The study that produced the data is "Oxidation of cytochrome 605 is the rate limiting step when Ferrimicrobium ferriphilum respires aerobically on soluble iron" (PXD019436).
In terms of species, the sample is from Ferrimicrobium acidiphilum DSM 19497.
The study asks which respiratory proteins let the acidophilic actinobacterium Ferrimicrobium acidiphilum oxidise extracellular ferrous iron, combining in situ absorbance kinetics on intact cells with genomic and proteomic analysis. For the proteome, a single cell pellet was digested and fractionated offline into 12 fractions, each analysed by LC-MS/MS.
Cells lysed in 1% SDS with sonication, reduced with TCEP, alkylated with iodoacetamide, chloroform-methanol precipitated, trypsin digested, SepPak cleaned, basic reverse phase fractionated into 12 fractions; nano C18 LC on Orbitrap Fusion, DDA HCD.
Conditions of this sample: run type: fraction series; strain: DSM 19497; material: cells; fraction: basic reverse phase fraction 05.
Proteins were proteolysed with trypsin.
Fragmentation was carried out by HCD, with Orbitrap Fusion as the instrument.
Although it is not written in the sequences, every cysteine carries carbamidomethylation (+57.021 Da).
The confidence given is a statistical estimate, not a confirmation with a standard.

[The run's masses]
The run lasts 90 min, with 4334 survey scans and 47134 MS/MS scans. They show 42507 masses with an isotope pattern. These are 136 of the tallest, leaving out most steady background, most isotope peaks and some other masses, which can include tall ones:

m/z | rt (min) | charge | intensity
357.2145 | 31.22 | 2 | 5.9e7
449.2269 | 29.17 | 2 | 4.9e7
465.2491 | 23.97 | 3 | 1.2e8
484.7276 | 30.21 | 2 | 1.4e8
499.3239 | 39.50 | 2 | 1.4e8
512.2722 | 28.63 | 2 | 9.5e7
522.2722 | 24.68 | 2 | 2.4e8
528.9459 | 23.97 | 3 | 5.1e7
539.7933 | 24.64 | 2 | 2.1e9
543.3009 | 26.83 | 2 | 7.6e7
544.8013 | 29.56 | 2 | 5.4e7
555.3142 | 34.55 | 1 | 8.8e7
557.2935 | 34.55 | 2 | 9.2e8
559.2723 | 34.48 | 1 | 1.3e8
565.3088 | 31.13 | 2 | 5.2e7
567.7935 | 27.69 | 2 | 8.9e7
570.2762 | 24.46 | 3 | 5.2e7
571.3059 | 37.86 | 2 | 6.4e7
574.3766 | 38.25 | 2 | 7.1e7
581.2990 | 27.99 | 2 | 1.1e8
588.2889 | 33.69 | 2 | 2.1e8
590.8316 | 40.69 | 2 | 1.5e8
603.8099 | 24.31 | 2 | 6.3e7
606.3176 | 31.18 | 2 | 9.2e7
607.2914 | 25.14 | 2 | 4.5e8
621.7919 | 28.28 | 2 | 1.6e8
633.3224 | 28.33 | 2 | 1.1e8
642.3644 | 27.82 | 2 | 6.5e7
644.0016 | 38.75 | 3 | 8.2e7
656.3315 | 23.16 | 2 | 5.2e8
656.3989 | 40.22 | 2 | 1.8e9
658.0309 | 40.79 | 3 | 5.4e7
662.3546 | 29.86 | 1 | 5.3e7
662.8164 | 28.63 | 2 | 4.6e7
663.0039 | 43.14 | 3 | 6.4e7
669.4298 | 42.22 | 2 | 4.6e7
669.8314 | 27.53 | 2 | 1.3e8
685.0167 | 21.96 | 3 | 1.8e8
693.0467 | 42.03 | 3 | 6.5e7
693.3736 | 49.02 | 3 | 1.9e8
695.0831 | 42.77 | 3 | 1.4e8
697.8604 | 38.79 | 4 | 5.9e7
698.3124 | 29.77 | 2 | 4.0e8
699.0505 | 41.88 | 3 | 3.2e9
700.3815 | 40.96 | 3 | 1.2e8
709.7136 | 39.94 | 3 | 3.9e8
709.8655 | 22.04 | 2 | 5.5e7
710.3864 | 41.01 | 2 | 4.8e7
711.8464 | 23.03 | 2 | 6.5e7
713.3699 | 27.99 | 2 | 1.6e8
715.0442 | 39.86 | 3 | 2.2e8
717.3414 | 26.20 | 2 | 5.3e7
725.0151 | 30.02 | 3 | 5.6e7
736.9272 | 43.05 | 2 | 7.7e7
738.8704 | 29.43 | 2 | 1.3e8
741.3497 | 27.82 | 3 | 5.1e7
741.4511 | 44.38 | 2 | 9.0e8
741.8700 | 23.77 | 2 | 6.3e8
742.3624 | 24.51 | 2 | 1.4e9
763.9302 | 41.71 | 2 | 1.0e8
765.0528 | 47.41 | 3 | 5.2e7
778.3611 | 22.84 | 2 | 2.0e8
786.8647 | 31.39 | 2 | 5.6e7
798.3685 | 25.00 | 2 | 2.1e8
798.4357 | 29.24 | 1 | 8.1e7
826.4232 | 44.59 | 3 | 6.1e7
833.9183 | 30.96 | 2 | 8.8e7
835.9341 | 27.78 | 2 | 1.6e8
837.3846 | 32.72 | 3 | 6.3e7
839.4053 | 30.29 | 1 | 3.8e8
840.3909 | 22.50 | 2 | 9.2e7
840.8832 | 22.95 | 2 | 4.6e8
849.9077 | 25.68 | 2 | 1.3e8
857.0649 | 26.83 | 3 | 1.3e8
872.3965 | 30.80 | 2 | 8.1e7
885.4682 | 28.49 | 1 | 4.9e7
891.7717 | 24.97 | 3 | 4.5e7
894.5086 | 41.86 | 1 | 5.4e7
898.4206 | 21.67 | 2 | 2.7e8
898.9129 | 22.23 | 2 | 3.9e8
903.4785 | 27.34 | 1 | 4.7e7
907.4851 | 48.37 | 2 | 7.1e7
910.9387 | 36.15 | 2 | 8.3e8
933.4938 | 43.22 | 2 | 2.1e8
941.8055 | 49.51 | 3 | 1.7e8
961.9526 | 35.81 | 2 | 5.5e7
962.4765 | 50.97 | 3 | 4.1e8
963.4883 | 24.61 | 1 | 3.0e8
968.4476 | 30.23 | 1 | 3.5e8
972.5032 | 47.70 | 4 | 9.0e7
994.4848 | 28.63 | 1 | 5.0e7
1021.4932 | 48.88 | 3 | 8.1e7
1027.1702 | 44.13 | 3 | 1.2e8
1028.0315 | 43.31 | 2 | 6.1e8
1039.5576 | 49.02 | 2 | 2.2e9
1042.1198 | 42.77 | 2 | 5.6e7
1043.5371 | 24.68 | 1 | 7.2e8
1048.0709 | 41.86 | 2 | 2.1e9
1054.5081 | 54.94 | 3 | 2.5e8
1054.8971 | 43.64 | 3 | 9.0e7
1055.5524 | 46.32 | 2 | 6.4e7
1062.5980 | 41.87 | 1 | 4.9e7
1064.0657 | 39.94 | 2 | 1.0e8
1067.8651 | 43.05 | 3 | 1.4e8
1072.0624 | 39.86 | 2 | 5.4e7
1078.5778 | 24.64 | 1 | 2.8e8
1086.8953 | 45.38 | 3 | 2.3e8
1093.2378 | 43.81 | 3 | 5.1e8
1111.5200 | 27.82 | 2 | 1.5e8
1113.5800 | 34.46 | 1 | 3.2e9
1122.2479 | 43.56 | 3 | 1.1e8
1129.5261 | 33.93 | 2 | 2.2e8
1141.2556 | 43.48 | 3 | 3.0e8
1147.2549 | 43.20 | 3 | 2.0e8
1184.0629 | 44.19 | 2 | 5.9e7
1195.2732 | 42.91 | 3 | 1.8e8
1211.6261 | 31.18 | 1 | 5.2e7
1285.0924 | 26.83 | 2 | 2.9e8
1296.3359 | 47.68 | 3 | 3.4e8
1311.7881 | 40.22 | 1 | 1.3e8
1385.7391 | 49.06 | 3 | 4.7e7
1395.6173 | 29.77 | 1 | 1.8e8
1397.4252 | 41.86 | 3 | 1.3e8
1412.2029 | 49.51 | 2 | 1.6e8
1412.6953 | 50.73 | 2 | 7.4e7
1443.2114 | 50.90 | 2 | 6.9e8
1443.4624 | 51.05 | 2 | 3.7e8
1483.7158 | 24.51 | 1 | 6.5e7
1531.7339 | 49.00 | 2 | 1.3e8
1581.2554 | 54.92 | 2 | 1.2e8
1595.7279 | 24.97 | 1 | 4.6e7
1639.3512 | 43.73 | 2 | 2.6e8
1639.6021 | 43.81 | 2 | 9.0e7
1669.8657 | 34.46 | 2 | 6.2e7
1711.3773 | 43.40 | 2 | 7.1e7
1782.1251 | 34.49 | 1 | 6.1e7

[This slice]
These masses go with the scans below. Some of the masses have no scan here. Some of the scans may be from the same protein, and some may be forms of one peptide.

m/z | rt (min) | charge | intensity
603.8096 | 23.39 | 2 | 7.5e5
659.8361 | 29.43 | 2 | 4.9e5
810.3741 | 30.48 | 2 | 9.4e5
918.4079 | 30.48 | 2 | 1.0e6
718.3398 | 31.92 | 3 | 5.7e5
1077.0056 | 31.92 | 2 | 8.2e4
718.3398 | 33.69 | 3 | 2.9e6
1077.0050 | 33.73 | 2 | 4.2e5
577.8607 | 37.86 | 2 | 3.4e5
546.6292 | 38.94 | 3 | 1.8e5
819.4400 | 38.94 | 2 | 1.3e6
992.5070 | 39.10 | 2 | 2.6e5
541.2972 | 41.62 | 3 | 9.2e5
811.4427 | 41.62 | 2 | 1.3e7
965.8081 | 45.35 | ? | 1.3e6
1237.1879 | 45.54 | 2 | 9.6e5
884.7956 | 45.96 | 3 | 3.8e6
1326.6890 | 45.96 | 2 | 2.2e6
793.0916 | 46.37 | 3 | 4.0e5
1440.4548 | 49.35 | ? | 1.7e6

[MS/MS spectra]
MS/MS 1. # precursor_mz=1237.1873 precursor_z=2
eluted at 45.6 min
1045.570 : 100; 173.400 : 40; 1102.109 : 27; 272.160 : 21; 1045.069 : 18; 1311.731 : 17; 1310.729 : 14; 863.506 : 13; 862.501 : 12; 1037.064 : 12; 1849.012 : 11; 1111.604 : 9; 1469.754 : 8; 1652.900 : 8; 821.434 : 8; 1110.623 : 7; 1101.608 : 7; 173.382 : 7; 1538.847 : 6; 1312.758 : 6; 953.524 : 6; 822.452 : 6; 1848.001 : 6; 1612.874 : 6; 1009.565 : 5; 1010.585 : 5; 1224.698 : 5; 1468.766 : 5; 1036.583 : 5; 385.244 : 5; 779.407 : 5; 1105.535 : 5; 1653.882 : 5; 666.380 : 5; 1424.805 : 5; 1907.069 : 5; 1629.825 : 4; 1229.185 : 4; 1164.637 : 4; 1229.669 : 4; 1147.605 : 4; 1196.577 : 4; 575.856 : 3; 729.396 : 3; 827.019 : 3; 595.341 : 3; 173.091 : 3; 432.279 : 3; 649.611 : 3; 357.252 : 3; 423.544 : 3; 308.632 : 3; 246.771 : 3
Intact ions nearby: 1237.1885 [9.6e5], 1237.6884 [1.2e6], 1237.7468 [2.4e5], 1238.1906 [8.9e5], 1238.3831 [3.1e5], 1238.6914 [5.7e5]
Ranking: no reliable match

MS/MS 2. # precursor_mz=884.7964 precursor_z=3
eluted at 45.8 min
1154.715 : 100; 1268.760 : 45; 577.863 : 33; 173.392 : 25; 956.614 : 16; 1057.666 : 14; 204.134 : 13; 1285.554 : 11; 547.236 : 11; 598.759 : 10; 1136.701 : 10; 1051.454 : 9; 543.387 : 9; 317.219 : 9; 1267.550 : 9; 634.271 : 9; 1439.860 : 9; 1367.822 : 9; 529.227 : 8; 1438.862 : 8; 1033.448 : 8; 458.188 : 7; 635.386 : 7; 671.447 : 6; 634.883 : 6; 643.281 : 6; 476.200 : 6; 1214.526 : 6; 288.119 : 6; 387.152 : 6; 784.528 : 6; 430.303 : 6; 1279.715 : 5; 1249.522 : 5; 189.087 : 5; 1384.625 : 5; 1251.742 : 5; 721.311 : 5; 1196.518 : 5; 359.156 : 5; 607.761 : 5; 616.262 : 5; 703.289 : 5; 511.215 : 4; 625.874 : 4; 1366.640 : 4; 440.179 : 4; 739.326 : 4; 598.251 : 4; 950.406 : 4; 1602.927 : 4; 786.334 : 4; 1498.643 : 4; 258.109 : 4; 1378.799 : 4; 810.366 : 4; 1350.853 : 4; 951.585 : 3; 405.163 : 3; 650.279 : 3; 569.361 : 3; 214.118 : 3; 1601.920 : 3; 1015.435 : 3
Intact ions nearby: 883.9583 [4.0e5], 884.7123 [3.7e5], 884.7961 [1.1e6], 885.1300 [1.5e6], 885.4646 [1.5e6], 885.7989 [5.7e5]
Ranking: {"STSEAASSTQTYAVNPTATLQLLLGK": "high"}
Source protein: Lipoprotein LprG (FEAC_11590, A0A0D8FUR9)
Ions assigned: 189.087: b2, 204.134: y2, 214.118: internal VN, 258.109: b3-H2O, 288.119: internal SEA, 317.219: y3, 359.156: internal SEAA, 387.152: b4-H2O, 405.163: b4, 430.303: y4, 458.188: b5-H2O, 476.200: b5, 529.227: b6-H2O, 543.387: y5, 547.236: b6, 577.863: y11++, 616.262: b7-H2O, 625.874: y12-H2O++, 634.271: b7, 634.883: y12++, 635.386: y12++ M+1, 671.447: y6, 703.289: b8-H2O, 784.528: y7, 950.406: b10, 956.614: y9, 1033.448: b11-H2O, 1051.454: b11, 1057.666: y10, 1136.701: y11-H2O, 1154.715: y11, 1196.518: b12-H2O, 1214.526: b12, 1251.742: y12-NH3, 1267.550: b13-H2O, 1268.760: y12, 1285.554: b13, 1367.822: y13, 1384.625: b14, 1438.862: y14, 1439.860: y14 M+1, 1601.920: y15, 1602.927: y15 M+1

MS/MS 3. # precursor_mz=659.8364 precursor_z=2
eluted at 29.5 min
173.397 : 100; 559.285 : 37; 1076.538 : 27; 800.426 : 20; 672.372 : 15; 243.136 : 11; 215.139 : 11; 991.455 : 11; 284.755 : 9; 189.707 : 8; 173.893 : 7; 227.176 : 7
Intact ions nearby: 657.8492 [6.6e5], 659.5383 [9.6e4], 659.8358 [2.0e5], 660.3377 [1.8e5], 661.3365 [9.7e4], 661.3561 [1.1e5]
Ranking: {"EIFEQIPASER": "fairly high"}
Source protein: Lipoprotein LprG (FEAC_11590, A0A0D8FUR9)
Ions assigned: 215.139: a2, 243.136: b2, 559.285: y5, 672.372: y6, 800.426: y7, 1076.538: y9

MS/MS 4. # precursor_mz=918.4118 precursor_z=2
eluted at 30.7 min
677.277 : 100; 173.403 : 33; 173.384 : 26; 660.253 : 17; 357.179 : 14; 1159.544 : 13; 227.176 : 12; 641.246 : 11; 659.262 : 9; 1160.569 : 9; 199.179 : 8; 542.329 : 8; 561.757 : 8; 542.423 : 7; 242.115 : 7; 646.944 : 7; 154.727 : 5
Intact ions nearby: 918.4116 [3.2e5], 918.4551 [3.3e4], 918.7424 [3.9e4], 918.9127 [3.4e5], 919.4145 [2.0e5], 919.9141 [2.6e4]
Ranking: {"LLLSDSTNADEPGSSNSE": "low"}
Source protein: Ribonuclease J 1 (rnjA, A0A0D8FVU2), if the peptide is right
Ions assigned: 199.179: a2, 227.176: b2, 242.115: internal PGS, 542.329: b5, 659.262: y7-H2O, 660.253: y7-NH3, 677.277: y7, 1159.544: b11

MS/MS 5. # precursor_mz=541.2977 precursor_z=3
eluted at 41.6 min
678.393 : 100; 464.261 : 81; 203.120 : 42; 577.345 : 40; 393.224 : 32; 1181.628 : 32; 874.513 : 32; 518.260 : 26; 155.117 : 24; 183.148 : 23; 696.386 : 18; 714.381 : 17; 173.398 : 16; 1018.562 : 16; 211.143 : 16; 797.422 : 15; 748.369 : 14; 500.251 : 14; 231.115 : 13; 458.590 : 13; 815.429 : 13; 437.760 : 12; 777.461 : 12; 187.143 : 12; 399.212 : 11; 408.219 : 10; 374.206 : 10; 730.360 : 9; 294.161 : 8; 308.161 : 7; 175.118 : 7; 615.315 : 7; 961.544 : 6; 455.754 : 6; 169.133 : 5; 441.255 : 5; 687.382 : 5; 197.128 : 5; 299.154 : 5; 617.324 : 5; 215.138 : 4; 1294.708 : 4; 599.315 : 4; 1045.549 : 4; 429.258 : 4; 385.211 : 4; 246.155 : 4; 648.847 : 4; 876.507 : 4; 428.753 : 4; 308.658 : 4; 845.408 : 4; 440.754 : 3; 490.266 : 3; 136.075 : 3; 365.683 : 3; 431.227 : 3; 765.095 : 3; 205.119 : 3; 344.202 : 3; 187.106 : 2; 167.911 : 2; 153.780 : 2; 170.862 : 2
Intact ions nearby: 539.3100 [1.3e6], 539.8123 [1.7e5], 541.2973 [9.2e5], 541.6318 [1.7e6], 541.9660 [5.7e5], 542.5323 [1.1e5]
Ranking: {"VMPIYGSPVTLAFAR": "high"}
Source protein: Ribonuclease J 1 (rnjA, A0A0D8FVU2)
Ions assigned: 136.075: immonium Y, 169.133: internal PV-CO, 175.118: y1, 183.148: internal PI-CO, 187.143: internal TL-CO, 197.128: internal PV, 203.120: a2, 211.143: internal PI, 215.138: internal TL, 231.115: b2, 246.155: y2, 374.206: internal PIY, 393.224: y3, 428.753: y8-H2O++, 429.258: y8-H2O++ M+1, 431.227: internal PIYG, 437.760: y8++, 441.255: b4, 464.261: y4, 518.260: internal PIYGS, 577.345: y5, 615.315: internal PIYGSP, 678.393: y6, 687.382: y13-H2O++, 696.386: y13++, 730.360: b7-H2O, 748.369: b7, 777.461: y7, 874.513: y8, 961.544: y9, 1018.562: y10, 1181.628: y11, 1294.708: y12

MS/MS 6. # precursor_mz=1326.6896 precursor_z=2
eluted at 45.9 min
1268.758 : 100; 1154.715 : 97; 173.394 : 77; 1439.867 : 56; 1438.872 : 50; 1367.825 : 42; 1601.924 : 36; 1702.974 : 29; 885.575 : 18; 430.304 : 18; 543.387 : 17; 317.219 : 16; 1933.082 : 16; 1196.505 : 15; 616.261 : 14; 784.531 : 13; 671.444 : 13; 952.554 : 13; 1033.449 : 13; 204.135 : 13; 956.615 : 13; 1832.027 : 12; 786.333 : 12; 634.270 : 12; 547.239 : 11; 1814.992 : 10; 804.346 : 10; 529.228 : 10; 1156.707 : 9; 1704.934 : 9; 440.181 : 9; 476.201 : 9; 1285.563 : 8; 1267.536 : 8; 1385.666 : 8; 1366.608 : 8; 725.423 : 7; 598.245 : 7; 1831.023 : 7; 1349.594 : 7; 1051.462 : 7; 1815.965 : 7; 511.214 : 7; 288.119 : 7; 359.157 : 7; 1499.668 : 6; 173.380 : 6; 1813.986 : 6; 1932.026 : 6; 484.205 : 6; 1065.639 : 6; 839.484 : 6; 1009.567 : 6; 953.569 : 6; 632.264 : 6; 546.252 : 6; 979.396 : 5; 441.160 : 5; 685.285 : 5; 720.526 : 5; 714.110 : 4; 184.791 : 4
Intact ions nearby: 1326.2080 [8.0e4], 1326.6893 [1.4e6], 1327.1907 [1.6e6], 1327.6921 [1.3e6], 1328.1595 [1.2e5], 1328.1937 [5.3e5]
The same neutral mass as scan 2, at another charge and at about the same time. The peaks in common include scan 2's y6, y7, y9, y11, y12, y13, y14 and y15.
Ranking: {"STSEAASSTQTYAVNPTATLQLLLGK": "high"}
Source protein: Lipoprotein LprG (FEAC_11590, A0A0D8FUR9)
Ions assigned: 204.135: y2, 288.119: internal SEA, 317.219: y3, 359.157: internal SEAA, 430.304: y4, 476.201: b5, 529.228: b6-H2O, 543.387: y5, 547.239: b6, 616.261: b7-H2O, 634.270: b7, 671.444: y6, 784.531: y7, 804.346: b9-H2O, 885.575: y8, 956.615: y9, 1033.449: b11-H2O, 1051.462: b11, 1154.715: y11, 1196.505: b12-H2O, 1267.536: b13-H2O, 1268.758: y12, 1285.563: b13, 1366.608: b14-H2O, 1367.825: y13, 1438.872: y14, 1439.867: y14 M+1, 1601.924: y15, 1702.974: y16, 1813.986: y17-NH3, 1814.992: y17-NH3 M+1, 1831.023: y17, 1832.027: y17 M+1

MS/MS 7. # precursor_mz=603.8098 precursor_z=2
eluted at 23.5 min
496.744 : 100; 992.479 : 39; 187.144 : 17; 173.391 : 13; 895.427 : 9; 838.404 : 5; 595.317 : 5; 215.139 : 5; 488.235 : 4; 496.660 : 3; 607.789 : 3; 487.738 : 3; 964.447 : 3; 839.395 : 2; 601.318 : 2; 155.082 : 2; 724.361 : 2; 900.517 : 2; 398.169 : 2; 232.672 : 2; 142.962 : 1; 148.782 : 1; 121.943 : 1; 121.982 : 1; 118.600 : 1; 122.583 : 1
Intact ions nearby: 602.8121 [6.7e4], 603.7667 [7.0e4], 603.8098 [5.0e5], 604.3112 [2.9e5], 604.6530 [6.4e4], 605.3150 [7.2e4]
Ranking: {"TIPGNESAVYR": "high"}
Source protein: Ribonuclease J 1 (rnjA, A0A0D8FVU2)
Ions assigned: 155.082: internal PG, 187.144: a2, 215.139: b2, 398.169: internal PGNE, 487.738: y9-H2O++, 496.744: y9++, 595.317: y5, 724.361: y6, 838.404: y7, 895.427: y8, 992.479: y9

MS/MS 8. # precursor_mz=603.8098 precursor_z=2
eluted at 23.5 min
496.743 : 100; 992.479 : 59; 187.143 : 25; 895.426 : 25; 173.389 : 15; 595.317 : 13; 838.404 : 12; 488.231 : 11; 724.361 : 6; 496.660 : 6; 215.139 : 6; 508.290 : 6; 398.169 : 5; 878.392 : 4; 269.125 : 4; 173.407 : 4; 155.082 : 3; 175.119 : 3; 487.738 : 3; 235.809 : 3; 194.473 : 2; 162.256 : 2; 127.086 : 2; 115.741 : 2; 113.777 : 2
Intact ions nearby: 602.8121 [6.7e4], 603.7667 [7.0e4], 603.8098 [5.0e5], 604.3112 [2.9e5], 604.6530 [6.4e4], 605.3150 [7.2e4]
Same precursor as scan 7 and at about the same time. The peaks in common include scan 7's b2, y5, y6, y7, y8, y9 and y9++.
Ranking: {"TIPGNESAVYR": "high"}
Source protein: Ribonuclease J 1 (rnjA, A0A0D8FVU2)
Ions assigned: 127.086: internal PG-CO, 155.082: internal PG, 175.119: y1, 187.143: a2, 215.139: b2, 269.125: internal PGN, 398.169: internal PGNE, 487.738: y9-H2O++, 488.231: y9-NH3++, 496.743: y9++, 508.290: y4, 595.317: y5, 724.361: y6, 838.404: y7, 878.392: y8-NH3, 895.426: y8, 992.479: y9

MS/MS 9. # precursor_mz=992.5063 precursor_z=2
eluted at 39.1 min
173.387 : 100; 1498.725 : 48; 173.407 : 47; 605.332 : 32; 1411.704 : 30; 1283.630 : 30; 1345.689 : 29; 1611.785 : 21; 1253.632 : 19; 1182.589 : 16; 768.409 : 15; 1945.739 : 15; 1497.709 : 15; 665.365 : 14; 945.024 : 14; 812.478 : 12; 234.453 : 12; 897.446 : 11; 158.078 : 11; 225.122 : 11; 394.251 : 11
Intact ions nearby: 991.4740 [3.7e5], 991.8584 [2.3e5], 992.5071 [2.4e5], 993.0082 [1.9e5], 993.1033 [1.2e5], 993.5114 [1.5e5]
Ranking: {"GLTTLSGATWVQ(deam)YPYTPK": "fairly high"}
Source protein: Lipoprotein LprG (FEAC_11590, A0A0D8FUR9)
Ions assigned: 605.332: y5, 897.446: y7, 1182.589: y9, 1283.630: y10, 1411.704: y12, 1498.725: y13, 1611.785: y14

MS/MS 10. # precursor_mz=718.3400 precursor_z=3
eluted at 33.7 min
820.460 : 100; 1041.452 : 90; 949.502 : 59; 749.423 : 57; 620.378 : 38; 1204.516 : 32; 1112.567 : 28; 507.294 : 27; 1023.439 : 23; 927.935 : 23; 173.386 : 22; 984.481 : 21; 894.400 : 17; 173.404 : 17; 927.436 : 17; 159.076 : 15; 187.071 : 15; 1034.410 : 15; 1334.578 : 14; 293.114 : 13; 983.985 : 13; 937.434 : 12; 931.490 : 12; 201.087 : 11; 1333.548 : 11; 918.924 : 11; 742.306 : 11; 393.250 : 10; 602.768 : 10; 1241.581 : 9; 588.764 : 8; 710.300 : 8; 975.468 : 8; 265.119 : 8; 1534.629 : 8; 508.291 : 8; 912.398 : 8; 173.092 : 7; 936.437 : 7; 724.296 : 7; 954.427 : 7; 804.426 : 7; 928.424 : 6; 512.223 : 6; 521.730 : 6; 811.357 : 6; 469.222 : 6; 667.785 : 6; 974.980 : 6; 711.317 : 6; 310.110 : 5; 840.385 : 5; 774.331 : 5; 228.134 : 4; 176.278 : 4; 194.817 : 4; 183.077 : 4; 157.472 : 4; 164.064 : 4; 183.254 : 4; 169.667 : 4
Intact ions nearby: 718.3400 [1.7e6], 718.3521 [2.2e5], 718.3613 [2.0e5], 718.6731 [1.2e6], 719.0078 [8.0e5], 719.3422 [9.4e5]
Ranking: {"DAIDGHTTTEYEAQ(deam)INFVK": "high"}
Source protein: Lipoprotein LprG (FEAC_11590, A0A0D8FUR9)
Ions assigned: 159.076: a2, 173.092: internal EA-CO, 183.077: internal EA-H2O, 187.071: b2, 201.087: internal EA, 228.134: internal IN, 265.119: internal EY-CO, 293.114: internal EY, 393.250: y3, 507.294: y4, 512.223: b10-H2O++, 602.768: b11++, 620.378: y5, 749.423: y6, 811.357: b8, 820.460: y7, 894.400: b9-H2O, 912.398: b9, 918.924: y16-NH3++, 927.436: y16++, 927.935: y16++ M+1, 931.490: y8-H2O, 949.502: y8, 954.427: b17++, 974.980: y17-H2O++, 975.468: y17-NH3++, 983.985: y17++, 984.481: y17++ M+1, 1023.439: b10-H2O, 1041.452: b10, 1112.567: y9, 1204.516: b11, 1333.548: b12

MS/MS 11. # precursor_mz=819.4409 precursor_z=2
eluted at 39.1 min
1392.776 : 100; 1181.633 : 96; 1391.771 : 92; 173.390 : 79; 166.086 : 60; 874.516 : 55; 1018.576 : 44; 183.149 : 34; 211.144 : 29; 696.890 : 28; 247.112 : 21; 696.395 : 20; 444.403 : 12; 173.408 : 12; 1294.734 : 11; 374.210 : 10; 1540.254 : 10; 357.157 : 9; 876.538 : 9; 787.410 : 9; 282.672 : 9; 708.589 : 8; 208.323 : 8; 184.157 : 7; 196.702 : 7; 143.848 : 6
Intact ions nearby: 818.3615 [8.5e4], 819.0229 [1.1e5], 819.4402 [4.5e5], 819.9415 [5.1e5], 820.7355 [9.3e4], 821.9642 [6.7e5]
Relative to scan 5, this peptide measures about 16.00 Da heavier. The peaks in common include scan 5's y8, y10, y11 and y13++. Shifted by that mass: that scan's b2 to 247.112.
Ranking: {"VM(ox)PIYGSPVTLAFAR": "fairly high"}
Source protein: Ribonuclease J 1 (rnjA, A0A0D8FVU2)
Ions assigned: 183.149: internal PI-CO, 211.144: internal PI, 247.112: b2, 374.210: internal PIY, 696.395: y13++, 696.890: y13++ M+1, 874.516: y8, 1018.576: y10, 1181.633: y11, 1391.771: y13, 1392.776: y13 M+1

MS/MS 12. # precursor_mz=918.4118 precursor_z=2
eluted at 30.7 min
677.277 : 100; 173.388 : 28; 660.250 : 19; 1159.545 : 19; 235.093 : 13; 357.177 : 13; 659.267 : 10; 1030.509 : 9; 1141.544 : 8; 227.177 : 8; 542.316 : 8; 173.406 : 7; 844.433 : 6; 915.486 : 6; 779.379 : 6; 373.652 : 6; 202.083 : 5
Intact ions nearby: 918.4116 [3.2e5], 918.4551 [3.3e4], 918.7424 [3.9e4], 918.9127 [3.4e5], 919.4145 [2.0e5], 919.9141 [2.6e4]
Ranking: {"LLLSDSTNADEPGSSNSE": "fairly high"}
Source protein: Ribonuclease J 1 (rnjA, A0A0D8FVU2)
Ions assigned: 202.083: internal SN, 227.177: b2, 235.093: y2, 542.316: b5, 659.267: y7-H2O, 660.250: y7-NH3, 677.277: y7, 844.433: b8, 915.486: b9, 1030.509: b10, 1141.544: b11-H2O, 1159.545: b11

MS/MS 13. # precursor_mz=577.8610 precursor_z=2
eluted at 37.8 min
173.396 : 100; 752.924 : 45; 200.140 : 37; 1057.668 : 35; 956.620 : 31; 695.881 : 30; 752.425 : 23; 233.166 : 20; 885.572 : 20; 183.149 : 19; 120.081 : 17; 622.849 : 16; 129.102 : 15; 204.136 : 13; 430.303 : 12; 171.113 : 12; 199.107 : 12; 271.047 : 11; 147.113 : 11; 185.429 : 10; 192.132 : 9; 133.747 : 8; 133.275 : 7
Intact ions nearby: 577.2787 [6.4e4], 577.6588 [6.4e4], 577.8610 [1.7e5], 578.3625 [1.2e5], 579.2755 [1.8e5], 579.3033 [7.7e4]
Against scan 6, this peptide measures about 1497.66 Da lighter. Recurring here: that scan's y2, y4, y8 and y9.
Ranking: {"PTATLQLLLGK": "high"}
Source protein: Lipoprotein LprG (FEAC_11590, A0A0D8FUR9)
Ions assigned: 129.102: y1-H2O, 147.113: y1, 171.113: a2, 199.107: b2, 204.136: y2, 430.303: y4, 885.572: y8, 956.620: y9, 1057.668: y10

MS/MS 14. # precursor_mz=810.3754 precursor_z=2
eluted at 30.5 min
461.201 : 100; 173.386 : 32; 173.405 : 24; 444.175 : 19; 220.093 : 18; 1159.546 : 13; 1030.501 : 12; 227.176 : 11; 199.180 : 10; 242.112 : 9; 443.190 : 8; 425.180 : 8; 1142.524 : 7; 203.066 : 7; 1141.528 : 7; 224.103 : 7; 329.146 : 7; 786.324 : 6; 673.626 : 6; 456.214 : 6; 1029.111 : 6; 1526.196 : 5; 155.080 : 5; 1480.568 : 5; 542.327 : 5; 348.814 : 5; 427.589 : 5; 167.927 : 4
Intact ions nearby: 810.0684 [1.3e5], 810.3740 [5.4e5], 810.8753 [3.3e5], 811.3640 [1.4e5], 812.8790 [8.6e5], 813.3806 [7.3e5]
Relative to scan 12, the neutral mass is about 216.07 Da lighter. The peaks in common include scan 12's b2, b5, b10 and b11. Moved by the same mass: scan 12's y7 to 461.201 (y5 here).
Ranking: {"LLLSDSTNADEPGSSN": "fairly high"}
Source protein: Ribonuclease J 1 (rnjA, A0A0D8FVU2)
Ions assigned: 155.080: internal PG, 199.180: a2, 203.066: y2-NH3, 220.093: y2, 224.103: internal PGS-H2O, 227.176: b2, 242.112: internal PGS, 329.146: internal PGSS, 443.190: y5-H2O, 444.175: y5-NH3, 461.201: y5, 542.327: b5, 1030.501: b10, 1141.528: b11-H2O, 1142.524: b11-NH3, 1159.546: b11

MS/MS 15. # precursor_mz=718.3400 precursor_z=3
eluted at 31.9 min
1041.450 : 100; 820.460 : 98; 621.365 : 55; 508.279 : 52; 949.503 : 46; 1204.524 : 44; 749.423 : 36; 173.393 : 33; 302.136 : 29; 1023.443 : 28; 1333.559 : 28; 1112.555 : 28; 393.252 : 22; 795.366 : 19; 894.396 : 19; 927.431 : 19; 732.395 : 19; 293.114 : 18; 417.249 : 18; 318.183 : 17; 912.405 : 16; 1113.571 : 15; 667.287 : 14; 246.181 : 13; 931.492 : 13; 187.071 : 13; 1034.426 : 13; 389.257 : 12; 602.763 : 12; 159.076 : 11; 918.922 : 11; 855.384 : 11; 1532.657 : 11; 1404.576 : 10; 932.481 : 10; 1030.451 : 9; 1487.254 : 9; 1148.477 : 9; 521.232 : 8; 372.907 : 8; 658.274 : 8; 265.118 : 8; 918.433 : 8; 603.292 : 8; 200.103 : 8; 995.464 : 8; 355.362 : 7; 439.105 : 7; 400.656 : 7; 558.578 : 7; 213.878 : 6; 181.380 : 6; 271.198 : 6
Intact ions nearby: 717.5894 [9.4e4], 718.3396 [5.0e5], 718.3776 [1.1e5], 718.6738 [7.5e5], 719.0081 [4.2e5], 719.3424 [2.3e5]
The same precursor as scan 10, but 2 min earlier. A modification may sit on another residue here, which would move the fragments between the two sites. Recurring here: scan 10's b11++, b12, y3, y6, y7, y8, y9 and y16++.
Ranking: {"DAIDGHTTTEYEAQIN(deam)FVK": "high"}
Source protein: Lipoprotein LprG (FEAC_11590, A0A0D8FUR9)
Ions assigned: 159.076: a2, 187.071: b2, 200.103: internal AQ, 246.181: y2, 265.118: internal EY-CO, 293.114: internal EY, 393.252: y3, 508.279: y4, 521.232: b10++, 602.763: b11++, 621.365: y5, 658.274: b12-H2O++, 667.287: b12++, 732.395: y6-NH3, 749.423: y6, 820.460: y7, 894.396: b9-H2O, 912.405: b9, 918.433: y16-H2O++, 918.922: y16-NH3++, 927.431: y16++, 931.492: y8-H2O, 932.481: y8-NH3, 949.503: y8, 1023.443: b10-H2O, 1041.450: b10, 1112.555: y9, 1204.524: b11, 1333.559: b12, 1404.576: b13, 1532.657: b14

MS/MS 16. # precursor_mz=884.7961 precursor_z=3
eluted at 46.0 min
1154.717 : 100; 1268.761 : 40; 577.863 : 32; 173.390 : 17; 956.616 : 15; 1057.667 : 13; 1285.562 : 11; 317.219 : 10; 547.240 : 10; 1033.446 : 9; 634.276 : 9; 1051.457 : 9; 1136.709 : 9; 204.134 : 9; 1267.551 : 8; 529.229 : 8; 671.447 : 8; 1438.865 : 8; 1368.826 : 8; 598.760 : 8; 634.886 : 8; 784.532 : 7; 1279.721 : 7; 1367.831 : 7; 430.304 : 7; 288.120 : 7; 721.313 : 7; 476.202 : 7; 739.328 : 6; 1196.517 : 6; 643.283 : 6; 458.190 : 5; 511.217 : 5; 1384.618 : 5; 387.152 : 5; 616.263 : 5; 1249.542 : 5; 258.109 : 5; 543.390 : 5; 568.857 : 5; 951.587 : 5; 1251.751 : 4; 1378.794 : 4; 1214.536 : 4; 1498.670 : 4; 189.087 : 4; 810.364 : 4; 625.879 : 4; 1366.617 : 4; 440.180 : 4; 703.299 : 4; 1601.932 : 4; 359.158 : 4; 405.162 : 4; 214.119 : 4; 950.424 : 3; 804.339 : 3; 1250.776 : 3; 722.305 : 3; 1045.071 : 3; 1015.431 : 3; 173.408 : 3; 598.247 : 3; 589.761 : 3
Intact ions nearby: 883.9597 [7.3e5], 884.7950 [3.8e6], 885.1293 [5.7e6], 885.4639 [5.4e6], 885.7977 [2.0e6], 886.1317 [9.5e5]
Same precursor as scan 2 and at about the same time. Shared peaks include that scan's y10, y11, y11++, y12, y12++, y13, y14 and y15.
Ranking: {"STSEAASSTQTYAVNPTATLQLLLGK": "high"}
Source protein: Lipoprotein LprG (FEAC_11590, A0A0D8FUR9)
Ions assigned: 189.087: b2, 204.134: y2, 214.119: internal VN, 258.109: b3-H2O, 288.120: internal SEA, 317.219: y3, 359.158: internal SEAA, 387.152: b4-H2O, 405.162: b4, 430.304: y4, 458.190: b5-H2O, 476.202: b5, 529.229: b6-H2O, 543.390: y5, 547.240: b6, 568.857: y11-H2O++, 577.863: y11++, 616.263: b7-H2O, 625.879: y12-H2O++, 634.276: b7, 634.886: y12++, 671.447: y6, 703.299: b8-H2O, 784.532: y7, 804.339: b9-H2O, 956.616: y9, 1033.446: b11-H2O, 1045.071: y20-NH3++, 1051.457: b11, 1057.667: y10, 1136.709: y11-H2O, 1154.717: y11, 1196.517: b12-H2O, 1214.536: b12, 1267.551: b13-H2O, 1268.761: y12, 1285.562: b13, 1366.617: b14-H2O, 1367.831: y13, 1368.826: y13 M+1, 1384.618: b14, 1438.865: y14, 1498.670: b15, 1601.932: y15

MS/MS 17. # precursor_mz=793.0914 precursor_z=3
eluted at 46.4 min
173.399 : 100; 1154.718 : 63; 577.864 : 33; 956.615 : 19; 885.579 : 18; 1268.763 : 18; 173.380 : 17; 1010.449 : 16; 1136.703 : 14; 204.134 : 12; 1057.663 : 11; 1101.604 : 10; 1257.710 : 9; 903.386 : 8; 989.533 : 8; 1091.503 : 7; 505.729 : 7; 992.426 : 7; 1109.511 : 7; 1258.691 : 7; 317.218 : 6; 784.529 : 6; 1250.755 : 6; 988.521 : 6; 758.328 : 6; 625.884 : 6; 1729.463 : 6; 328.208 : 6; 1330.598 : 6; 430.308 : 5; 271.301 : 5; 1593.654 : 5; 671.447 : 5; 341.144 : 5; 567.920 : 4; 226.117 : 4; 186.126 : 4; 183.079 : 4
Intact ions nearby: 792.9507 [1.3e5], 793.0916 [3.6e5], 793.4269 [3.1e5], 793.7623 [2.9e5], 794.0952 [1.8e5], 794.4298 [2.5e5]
Compared with scan 6, the neutral mass is about 275.11 Da lighter. Recurring here: scan 6's y3, y4, y6, y7, y8, y9, y11 and y12. Shifted by that mass: scan 6's b13 to 1010.449 (b10 here).
Ranking: {"EAASSTQTYAVNPTATLQLLLGK": "high"}
Source protein: Lipoprotein LprG (FEAC_11590, A0A0D8FUR9)
Ions assigned: 183.079: b2-H2O, 186.126: y2-H2O, 204.134: y2, 317.218: y3, 341.144: b4-H2O, 430.308: y4, 577.864: y11++, 625.884: y12-H2O++, 671.447: y6, 758.328: b8-H2O, 784.529: y7, 885.579: y8, 956.615: y9, 992.426: b10-H2O, 1010.449: b10, 1057.663: y10, 1091.503: b11-H2O, 1109.511: b11, 1136.703: y11-H2O, 1154.718: y11, 1250.755: y12-H2O, 1268.763: y12

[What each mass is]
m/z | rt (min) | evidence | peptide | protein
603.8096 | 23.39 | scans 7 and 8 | TIPGNESAVYR | rnjA
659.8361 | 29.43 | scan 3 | EIFEQIPASER | Lipoprotein LprG (A0A0D8FUR9)
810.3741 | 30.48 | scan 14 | LLLSDSTNADEPGSSN | rnjA
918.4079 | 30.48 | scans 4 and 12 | LLLSDSTNADEPGSSNSE | rnjA
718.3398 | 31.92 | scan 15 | DAIDGHTTTEYEAQIN(deam)FVK | Lipoprotein LprG (A0A0D8FUR9)
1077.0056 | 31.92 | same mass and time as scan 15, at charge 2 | DAIDGHTTTEYEAQIN(deam)FVK | Lipoprotein LprG (A0A0D8FUR9)
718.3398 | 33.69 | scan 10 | DAIDGHTTTEYEAQ(deam)INFVK | Lipoprotein LprG (A0A0D8FUR9)
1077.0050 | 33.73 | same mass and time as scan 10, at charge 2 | DAIDGHTTTEYEAQ(deam)INFVK | Lipoprotein LprG (A0A0D8FUR9)
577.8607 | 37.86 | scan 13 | PTATLQLLLGK | Lipoprotein LprG (A0A0D8FUR9)
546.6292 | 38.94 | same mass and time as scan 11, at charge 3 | VM(ox)PIYGSPVTLAFAR | rnjA
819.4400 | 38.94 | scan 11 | VM(ox)PIYGSPVTLAFAR | rnjA
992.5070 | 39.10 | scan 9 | GLTTLSGATWVQ(deam)YPYTPK | Lipoprotein LprG (A0A0D8FUR9)
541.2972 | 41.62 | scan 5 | VMPIYGSPVTLAFAR | rnjA
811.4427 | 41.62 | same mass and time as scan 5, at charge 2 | VMPIYGSPVTLAFAR | rnjA
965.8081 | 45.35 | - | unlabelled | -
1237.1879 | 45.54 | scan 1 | unlabelled | -
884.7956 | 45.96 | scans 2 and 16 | STSEAASSTQTYAVNPTATLQLLLGK | Lipoprotein LprG (A0A0D8FUR9)
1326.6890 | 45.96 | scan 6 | STSEAASSTQTYAVNPTATLQLLLGK | Lipoprotein LprG (A0A0D8FUR9)
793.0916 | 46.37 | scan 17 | EAASSTQTYAVNPTATLQLLLGK | Lipoprotein LprG (A0A0D8FUR9)
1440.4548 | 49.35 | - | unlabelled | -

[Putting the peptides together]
- Scans 2, 3, 6, 9, 10, 13, 15, 16 and 17: 6 peptides of Lipoprotein LprG (FEAC_11590, A0A0D8FUR9). These scans cover residues 117-171 and 182-200 of its 305 residues.
- Scans 5, 7, 8, 11, 12 and 14: 4 peptides of Ribonuclease J 1 (rnjA, A0A0D8FVU2). These scans cover residues 93-107, 193-210 and 337-347 of its 555 residues. Scan 4 may belong here too.